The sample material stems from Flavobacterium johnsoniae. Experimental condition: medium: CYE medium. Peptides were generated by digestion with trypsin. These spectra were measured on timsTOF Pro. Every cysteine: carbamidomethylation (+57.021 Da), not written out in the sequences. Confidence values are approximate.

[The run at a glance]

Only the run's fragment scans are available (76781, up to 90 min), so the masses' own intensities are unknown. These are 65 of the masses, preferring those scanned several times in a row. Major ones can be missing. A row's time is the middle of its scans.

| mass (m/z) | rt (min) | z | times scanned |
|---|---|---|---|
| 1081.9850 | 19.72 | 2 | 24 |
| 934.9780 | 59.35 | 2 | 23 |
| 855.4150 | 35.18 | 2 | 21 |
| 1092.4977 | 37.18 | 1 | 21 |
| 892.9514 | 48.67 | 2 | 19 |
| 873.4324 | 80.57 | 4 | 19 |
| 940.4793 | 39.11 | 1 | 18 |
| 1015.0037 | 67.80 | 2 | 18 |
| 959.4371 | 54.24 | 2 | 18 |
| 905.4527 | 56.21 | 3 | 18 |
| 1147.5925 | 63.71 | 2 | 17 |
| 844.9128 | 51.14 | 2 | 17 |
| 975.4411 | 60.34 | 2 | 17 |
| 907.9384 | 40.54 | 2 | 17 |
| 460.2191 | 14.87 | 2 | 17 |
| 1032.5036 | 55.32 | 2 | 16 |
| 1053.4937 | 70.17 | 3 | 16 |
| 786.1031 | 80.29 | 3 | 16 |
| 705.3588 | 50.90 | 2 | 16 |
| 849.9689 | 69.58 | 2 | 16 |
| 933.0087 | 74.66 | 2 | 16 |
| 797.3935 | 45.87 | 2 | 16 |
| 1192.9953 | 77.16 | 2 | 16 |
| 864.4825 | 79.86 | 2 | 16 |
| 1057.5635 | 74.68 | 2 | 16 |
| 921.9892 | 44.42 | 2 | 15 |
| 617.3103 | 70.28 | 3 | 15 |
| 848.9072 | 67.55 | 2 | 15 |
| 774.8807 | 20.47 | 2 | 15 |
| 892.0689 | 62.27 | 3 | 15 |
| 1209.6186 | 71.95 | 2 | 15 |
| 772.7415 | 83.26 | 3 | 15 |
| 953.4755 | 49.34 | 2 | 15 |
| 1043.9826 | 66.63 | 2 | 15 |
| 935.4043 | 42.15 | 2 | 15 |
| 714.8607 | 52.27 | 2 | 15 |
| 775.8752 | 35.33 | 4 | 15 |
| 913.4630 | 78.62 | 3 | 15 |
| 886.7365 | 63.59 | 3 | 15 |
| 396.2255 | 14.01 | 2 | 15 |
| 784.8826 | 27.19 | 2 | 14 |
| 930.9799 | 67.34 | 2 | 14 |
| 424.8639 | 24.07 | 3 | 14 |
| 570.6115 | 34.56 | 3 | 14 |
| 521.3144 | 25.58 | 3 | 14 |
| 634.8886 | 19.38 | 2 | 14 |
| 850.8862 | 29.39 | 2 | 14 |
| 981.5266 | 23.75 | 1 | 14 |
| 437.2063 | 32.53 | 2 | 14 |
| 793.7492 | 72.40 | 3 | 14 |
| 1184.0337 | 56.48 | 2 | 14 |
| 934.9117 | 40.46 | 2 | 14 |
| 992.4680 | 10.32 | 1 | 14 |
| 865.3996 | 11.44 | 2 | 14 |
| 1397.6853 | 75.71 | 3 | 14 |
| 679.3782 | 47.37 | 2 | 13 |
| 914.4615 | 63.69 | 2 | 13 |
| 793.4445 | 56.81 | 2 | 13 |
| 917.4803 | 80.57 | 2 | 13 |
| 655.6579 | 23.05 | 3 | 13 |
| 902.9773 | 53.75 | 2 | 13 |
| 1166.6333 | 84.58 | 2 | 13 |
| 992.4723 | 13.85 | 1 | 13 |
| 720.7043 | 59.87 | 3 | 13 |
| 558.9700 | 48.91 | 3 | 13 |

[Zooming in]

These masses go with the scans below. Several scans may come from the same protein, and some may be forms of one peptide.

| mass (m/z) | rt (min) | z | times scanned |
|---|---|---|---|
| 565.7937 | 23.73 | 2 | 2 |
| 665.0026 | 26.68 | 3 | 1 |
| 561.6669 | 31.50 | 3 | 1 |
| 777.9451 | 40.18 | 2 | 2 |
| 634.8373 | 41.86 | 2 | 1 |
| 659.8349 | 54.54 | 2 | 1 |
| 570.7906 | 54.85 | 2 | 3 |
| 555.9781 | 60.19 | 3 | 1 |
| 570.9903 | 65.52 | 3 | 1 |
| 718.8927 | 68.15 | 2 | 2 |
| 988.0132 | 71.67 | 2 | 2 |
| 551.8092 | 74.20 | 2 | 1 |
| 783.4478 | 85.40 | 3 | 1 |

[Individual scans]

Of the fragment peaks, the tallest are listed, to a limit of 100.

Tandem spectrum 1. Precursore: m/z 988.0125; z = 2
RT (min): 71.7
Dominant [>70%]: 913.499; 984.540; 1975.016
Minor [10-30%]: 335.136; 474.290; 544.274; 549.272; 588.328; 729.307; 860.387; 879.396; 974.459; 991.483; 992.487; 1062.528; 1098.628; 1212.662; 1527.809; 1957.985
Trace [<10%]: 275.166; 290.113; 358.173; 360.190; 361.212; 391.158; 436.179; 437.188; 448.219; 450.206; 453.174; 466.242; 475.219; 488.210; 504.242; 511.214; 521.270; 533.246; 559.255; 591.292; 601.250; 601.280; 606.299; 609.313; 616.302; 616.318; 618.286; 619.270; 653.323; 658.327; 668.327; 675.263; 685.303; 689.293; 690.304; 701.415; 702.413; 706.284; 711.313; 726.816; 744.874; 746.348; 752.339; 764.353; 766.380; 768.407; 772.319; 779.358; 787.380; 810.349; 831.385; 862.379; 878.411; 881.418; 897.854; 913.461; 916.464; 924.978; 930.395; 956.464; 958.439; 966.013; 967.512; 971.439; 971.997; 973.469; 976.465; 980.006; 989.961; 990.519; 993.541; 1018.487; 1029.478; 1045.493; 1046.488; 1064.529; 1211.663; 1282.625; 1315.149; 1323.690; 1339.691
Candidate sequences:
  GNYITSQNIAPDLNLDVK (0.99)
Peak annotations: 335.136 b3 | 361.212 y3 | 448.219 b4 | 474.290 y4 | 521.270 a5 | 549.272 b5 | 588.328 y5 | 618.286 b6-H2O | 619.270 b6-NH3 | 668.327 internal PDLNLD | 701.415 y6 | 746.348 b7-H2O | 764.353 b7 | 860.387 b8-H2O | 878.411 b8 | 913.499 y8 | 967.512 y9-NH3 | 973.469 b9-H2O | 974.459 b9-NH3 | 984.540 y9 | 991.483 b9 | 1045.493 b10-NH3 | 1062.528 b10 | 1211.663 y11 | 1527.809 y14 | 1975.016 p

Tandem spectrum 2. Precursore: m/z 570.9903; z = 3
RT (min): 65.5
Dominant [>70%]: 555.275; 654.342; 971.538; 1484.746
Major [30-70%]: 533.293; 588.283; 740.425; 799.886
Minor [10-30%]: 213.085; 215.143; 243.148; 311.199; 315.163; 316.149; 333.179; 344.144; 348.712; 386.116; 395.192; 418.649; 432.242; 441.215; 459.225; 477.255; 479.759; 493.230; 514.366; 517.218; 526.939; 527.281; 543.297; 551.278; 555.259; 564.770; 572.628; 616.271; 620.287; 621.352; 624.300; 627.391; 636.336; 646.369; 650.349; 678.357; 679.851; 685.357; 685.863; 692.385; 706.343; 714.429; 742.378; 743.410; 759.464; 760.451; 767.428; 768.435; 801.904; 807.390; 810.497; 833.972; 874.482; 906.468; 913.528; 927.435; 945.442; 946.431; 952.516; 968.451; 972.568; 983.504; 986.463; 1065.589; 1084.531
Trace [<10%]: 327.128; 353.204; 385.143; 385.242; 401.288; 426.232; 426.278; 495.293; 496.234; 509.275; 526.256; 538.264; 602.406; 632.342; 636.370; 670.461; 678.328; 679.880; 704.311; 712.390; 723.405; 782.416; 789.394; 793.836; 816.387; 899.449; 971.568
Candidate sequences:
  TKVPSLNPDLLTVDAK (0.99)
Peak annotations: 315.163 y3-H2O | 316.149 y3-NH3 | 327.128 internal NPD | 333.179 y3 | 426.278 b4 | 432.242 y4 | 495.293 b5-H2O | 509.275 internal PSLNP | 533.293 y5 | 543.297 y10++ | 624.300 internal PSLNPD | 646.369 y6 | 723.405 b7-NH3 | 740.425 b7 | 759.464 y7 | 874.482 y8 | 952.516 b9 | 971.538 y9 | 1065.589 b10
Looks chimeric with: IDDAKWSEIVSAYSK (3+, m/z 571.29): 344.144 b3 | 555.275 y5 | 654.342 y6 | 767.428 y7 | 816.387 b7 | 983.504 y9

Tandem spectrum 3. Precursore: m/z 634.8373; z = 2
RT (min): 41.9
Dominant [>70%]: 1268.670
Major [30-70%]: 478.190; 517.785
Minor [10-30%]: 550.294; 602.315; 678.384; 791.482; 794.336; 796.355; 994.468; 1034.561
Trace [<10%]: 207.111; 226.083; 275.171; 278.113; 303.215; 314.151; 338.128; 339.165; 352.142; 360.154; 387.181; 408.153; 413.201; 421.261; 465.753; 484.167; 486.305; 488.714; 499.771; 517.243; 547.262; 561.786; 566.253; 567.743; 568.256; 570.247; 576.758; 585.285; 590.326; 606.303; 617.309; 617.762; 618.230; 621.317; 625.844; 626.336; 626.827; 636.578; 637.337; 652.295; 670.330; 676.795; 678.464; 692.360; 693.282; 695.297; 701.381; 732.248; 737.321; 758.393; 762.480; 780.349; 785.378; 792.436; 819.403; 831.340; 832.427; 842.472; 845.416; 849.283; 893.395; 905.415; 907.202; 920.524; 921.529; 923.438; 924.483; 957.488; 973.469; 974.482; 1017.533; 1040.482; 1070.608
Candidate sequences:
  AYNEIEVFRK (0.99)
Peak annotations: 207.111 a2 | 303.215 y2 | 478.190 b4 | 517.785 y8++ | 561.786 b9++ | 678.384 y5 | 791.482 y6 | 819.403 b7 | 920.524 y7 | 921.529 y7 iso1 | 1017.533 y8-NH3 | 1034.561 y8 | 1268.670 p

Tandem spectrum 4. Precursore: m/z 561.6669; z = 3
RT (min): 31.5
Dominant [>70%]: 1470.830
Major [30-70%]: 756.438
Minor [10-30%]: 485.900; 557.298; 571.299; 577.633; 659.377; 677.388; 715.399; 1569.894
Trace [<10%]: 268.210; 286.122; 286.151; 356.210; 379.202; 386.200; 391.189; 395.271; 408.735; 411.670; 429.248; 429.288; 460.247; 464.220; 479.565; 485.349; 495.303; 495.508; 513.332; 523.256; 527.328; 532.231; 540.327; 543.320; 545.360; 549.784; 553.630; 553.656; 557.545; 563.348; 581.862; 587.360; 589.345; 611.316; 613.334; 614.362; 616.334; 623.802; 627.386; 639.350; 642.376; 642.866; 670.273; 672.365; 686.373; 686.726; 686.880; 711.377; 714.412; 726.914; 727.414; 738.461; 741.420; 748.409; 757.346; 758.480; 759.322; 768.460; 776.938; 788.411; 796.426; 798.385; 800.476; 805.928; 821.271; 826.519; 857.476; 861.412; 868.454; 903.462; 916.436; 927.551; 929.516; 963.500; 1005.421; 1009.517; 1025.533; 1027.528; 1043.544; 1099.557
Candidate sequences:
  IVVSIKDATPNGNVKK (0.99)
Peak annotations: 429.248 y8++ | 642.866 y12++ | 659.377 y6 | 677.388 y13-H2O++ | 686.373 y13++ | 686.880 y13++ iso1 | 726.914 y14-H2O++ | 727.414 y14-NH3++ | 756.438 y7 | 776.938 y15-NH3++ | 826.519 b8 | 857.476 y8 | 927.551 b9 | 1025.533 y10-H2O | 1043.544 y10 | 1470.830 y14 | 1569.894 y15

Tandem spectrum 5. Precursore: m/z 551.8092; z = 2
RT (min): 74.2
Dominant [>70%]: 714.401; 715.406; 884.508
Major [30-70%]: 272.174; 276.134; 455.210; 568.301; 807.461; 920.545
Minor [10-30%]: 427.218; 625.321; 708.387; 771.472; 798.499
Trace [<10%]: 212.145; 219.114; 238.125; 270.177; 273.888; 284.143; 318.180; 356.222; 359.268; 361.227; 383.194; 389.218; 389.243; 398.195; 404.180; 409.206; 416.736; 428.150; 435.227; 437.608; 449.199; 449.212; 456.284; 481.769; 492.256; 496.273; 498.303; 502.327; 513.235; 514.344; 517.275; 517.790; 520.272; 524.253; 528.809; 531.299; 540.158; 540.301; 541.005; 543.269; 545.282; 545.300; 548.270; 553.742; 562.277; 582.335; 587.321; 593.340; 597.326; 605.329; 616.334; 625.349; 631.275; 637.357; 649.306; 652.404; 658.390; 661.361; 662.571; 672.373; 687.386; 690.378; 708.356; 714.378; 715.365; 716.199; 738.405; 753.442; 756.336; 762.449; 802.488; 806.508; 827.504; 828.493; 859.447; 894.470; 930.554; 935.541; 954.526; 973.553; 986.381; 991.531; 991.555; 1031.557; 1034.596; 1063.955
Candidate sequences:
  AFGIPDIELK (0.99)
Peak annotations: 219.114 b2 | 276.134 b3 | 318.180 internal FGI | 383.194 internal GIPD | 389.218 b4 | 389.243 y3 | 455.210 internal PDIE | 502.327 y4 | 568.301 internal PDIEL | 714.378 b7 | 714.401 y6 | 884.508 y8 | 1031.557 y9

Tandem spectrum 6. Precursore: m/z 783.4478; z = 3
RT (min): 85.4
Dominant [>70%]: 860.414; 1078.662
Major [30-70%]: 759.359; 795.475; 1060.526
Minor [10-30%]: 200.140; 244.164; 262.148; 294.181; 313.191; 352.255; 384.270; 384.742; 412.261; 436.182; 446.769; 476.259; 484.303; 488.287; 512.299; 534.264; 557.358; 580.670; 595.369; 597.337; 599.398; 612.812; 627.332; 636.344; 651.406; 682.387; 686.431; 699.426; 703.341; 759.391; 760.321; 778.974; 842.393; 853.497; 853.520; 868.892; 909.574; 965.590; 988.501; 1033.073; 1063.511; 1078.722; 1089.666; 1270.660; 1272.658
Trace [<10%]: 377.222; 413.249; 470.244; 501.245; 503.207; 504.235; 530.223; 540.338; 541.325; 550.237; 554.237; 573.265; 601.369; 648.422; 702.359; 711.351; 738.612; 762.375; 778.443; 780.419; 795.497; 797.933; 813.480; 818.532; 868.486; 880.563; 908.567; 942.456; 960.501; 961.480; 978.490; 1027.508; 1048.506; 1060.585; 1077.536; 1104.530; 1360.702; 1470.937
Candidate sequences:
  LGLPPLGIFGIPLTVTGTQDNPK (0.90)
Peak annotations: 244.164 y2 | 627.332 y12-NH3++ | 759.359 y7 | 842.393 y8-H2O | 860.414 y8 | 880.563 a9 | 908.567 b9 | 942.456 y9-NH3 | 965.590 b10 | 1033.073 y20++ | 1060.526 y10 | 1078.662 b11 | 1270.660 y12 | 1470.937 b15-H2O

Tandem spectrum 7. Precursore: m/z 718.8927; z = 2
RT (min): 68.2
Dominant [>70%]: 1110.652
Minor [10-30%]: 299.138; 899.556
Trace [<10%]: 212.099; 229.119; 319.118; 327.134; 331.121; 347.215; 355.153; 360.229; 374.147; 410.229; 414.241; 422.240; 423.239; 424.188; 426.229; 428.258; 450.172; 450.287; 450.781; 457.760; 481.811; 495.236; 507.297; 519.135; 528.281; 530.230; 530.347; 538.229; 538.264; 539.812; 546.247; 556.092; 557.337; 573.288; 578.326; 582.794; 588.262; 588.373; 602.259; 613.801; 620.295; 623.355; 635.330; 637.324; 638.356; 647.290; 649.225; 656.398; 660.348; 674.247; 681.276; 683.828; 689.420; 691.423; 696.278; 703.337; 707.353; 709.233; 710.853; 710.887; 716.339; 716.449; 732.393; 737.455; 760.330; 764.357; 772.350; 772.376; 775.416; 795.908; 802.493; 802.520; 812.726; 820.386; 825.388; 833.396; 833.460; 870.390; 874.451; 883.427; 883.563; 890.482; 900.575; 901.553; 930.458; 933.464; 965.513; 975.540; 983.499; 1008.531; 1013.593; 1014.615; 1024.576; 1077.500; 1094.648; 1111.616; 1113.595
Candidate sequences:
  YYPNPITNITIK (0.99)
Peak annotations: 299.138 a2 | 327.134 b2 | 422.240 internal PNPI | 424.188 b3 | 450.287 y8++ | 507.297 y9++ | 538.229 b4 | 588.373 y5 | 689.420 y6 | 802.493 y7 | 899.556 y8 | 1013.593 y9 | 1110.652 y10

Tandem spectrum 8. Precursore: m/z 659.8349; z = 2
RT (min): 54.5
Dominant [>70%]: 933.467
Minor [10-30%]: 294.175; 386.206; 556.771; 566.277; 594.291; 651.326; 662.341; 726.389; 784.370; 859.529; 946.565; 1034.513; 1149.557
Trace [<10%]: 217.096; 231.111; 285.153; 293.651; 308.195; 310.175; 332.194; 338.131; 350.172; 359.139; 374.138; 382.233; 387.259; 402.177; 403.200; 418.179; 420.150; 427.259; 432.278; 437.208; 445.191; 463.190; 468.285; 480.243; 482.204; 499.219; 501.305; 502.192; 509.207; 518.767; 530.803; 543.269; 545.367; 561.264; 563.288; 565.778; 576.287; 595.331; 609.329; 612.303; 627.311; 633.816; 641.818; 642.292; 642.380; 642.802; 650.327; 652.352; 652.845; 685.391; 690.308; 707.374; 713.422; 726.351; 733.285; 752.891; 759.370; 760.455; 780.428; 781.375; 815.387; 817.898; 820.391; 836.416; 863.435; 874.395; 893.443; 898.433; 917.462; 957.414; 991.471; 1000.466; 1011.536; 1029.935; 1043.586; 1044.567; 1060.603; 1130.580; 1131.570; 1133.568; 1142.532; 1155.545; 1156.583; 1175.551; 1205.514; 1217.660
Candidate sequences:
  GINTPEINADFK (0.99)
Peak annotations: 285.153 b3 | 294.175 y2 | 386.206 b4 | 480.243 y4 | 565.778 y10-H2O++ | 566.277 y10-NH3++ | 576.287 y5-H2O | 594.291 y5 | 612.303 b6 | 651.326 p-NH3++ | 707.374 y6 | 836.416 y7 | 893.443 b9-NH3 | 933.467 y8 | 1034.513 y9 | 1155.545 b11-NH3

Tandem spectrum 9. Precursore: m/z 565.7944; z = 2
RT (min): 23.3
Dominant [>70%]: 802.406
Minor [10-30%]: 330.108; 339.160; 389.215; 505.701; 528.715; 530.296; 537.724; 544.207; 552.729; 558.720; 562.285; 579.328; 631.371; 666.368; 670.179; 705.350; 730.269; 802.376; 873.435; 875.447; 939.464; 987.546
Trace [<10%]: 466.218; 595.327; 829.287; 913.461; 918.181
Candidate sequences:
  GSLAGDIQANGK (0.90)
Peak annotations: 389.215 y4 | 802.406 y8 | 873.435 y9

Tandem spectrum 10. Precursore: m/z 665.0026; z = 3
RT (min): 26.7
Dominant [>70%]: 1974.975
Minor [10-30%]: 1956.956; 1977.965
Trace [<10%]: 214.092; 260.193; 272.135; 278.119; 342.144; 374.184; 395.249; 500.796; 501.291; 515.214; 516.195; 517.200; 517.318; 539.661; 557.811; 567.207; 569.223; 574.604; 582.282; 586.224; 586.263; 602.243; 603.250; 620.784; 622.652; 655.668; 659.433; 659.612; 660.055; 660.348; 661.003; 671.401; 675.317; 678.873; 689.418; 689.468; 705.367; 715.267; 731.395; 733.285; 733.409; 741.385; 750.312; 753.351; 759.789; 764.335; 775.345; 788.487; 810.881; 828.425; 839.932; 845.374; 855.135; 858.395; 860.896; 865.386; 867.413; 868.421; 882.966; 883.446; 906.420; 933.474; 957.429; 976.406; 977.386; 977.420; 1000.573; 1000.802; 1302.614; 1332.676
Candidate sequences:
  QTSSESMKNPDVSKVDIK (0.90)
Peak annotations: 260.193 y2 | 500.796 y9++ | 515.214 b5-H2O | 516.195 b5-NH3 | 557.811 y10++ | 602.243 b6-H2O | 603.250 b11++ | 671.401 y6-H2O | 678.873 y12-NH3++ | 689.418 y6 | 733.285 b7-H2O | 788.487 y7 | 858.395 b16-H2O++ | 867.413 b16++ | 976.406 b9-NH3 | 1000.573 y9

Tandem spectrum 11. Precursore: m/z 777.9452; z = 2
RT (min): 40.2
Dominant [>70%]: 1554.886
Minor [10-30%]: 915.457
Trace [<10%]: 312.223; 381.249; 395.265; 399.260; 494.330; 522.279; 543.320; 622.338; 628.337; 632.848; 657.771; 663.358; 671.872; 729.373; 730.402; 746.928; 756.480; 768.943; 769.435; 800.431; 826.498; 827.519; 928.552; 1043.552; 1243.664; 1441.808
Against scan 4, this peptide measures about 128.10 Da lighter. Shifted by that mass: scan 4's y7 to 628.337 (y6 here), y10 to 915.457 (y9 here), y15 to 1441.808 (y14 here).
Candidate sequences:
  IVVSIKDATPNGNVK (0.99)
Peak annotations: 381.249 b4-H2O | 399.260 b4 | 494.330 b5-H2O | 522.279 y10++ | 622.338 y12++ | 628.337 y6 | 663.358 y13-NH3++ | 671.872 y13++ | 768.943 p-H2O++ | 769.435 p-NH3++ | 800.431 y8 | 826.498 b8 | 915.457 y9 | 1043.552 y10 | 1243.664 y12 | 1441.808 y14 | 1554.886 p

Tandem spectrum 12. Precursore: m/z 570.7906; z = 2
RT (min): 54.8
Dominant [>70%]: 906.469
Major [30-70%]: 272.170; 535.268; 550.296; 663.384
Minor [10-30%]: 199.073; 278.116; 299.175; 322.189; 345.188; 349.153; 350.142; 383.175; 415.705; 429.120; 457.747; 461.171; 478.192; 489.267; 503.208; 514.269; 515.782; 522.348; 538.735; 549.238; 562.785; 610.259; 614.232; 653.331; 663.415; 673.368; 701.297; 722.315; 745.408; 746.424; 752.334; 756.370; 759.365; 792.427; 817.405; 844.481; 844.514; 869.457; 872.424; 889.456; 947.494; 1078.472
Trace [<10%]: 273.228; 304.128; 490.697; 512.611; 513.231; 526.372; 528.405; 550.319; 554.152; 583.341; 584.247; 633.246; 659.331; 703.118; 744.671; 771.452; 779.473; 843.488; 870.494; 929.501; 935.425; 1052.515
Against scan 3, this peptide measures about 128.09 Da lighter. Recurring here: that scan's b4. Shifted by that mass: that scan's y5 to 550.296 (y4 here), y6 to 663.384 (y5 here), y7 to 792.427 (y6 here), y8 to 906.469 (y7 here).
Candidate sequences:
  AYNEIEVFR (0.99)
Peak annotations: 322.189 y2 | 349.153 b3 | 461.171 b4-NH3 | 478.192 b4 | 535.268 y8++ | 550.296 y4 | 663.384 y5 | 792.427 y6 | 889.456 y7-NH3 | 906.469 y7 | 1052.515 y8-NH3

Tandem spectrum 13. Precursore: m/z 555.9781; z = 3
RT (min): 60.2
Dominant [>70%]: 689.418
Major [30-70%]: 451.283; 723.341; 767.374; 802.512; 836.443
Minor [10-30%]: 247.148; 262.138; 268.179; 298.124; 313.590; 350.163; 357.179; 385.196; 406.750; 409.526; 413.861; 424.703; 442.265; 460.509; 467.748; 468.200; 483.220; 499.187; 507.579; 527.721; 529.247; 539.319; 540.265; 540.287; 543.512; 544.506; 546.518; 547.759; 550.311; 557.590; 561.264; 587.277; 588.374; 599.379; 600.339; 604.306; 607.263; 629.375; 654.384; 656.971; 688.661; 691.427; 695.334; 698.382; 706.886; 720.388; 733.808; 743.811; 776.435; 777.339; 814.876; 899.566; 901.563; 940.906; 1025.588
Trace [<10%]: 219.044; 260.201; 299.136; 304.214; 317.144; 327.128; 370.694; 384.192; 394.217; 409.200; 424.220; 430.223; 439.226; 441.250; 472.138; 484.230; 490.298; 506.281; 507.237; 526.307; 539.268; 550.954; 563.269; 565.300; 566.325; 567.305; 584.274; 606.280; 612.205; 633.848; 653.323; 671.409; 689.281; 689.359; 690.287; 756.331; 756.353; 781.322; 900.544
Against scan 7, the neutral mass is about 229.14 Da heavier. Shared peaks include scan 7's y5, y6 and y8. Moved by the same mass: that scan's b3 to 653.323 (b5 here), b4 to 767.374 (b6 here).
Candidate sequences:
  TKYYPNPITNITIK (0.90)
Peak annotations: 260.201 y2 | 384.192 b6++ | 442.265 internal ITNI | 539.319 internal PITNI | 550.311 p-NH3+++ | 588.374 y5 | 653.323 b5 | 671.409 y6-H2O | 689.418 y6 | 767.374 b6 | 802.512 y7 | 899.566 y8

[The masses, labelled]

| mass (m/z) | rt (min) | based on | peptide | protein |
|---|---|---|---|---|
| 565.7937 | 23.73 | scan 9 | GSLAGDIQANGK | AsmA family protein (A5FJN3) |
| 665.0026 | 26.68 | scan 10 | QTSSESMKNPDVSKVDIK | AsmA family protein (A5FJN3) |
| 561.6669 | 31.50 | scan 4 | IVVSIKDATPNGNVKK | rplN |
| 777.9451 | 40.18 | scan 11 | IVVSIKDATPNGNVK | rplN |
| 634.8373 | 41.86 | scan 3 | AYNEIEVFRK | AsmA family protein (A5FJN3) |
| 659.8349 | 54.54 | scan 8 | GINTPEINADFK | AsmA family protein (A5FJN3) |
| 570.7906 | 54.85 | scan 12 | AYNEIEVFR | AsmA family protein (A5FJN3) |
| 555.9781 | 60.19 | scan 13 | TKYYPNPITNITIK | AsmA family protein (A5FJN3) |
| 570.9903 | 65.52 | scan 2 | TKVPSLNPDLLTVDAK | AsmA family protein (A5FJN3) |
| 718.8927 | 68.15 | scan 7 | YYPNPITNITIK | AsmA family protein (A5FJN3) |
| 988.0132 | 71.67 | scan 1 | GNYITSQNIAPDLNLDVK | AsmA family protein (A5FJN3) |
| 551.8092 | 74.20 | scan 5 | AFGIPDIELK | AsmA family protein (A5FJN3) |
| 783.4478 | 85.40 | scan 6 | LGLPPLGIFGIPLTVTGTQDNPK | AsmA family protein (A5FJN3) |

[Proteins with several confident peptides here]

- Scans 1, 2, 3, 5, 6, 7, 8, 9, 10, 12 and 13: 11 peptides of AsmA family protein (Fjoh_1548, A5FJN3). These scans cover residues 310-327, 351-366, 385-396, 407-428, 452-465, 755-764, 822-839 and 879-901 of its 919 residues.
- Scans 4 and 11: 2 peptides of Large ribosomal subunit protein uL14 (rplN, A5FMZ0). These scans cover residues 39-54 of its 122 residues.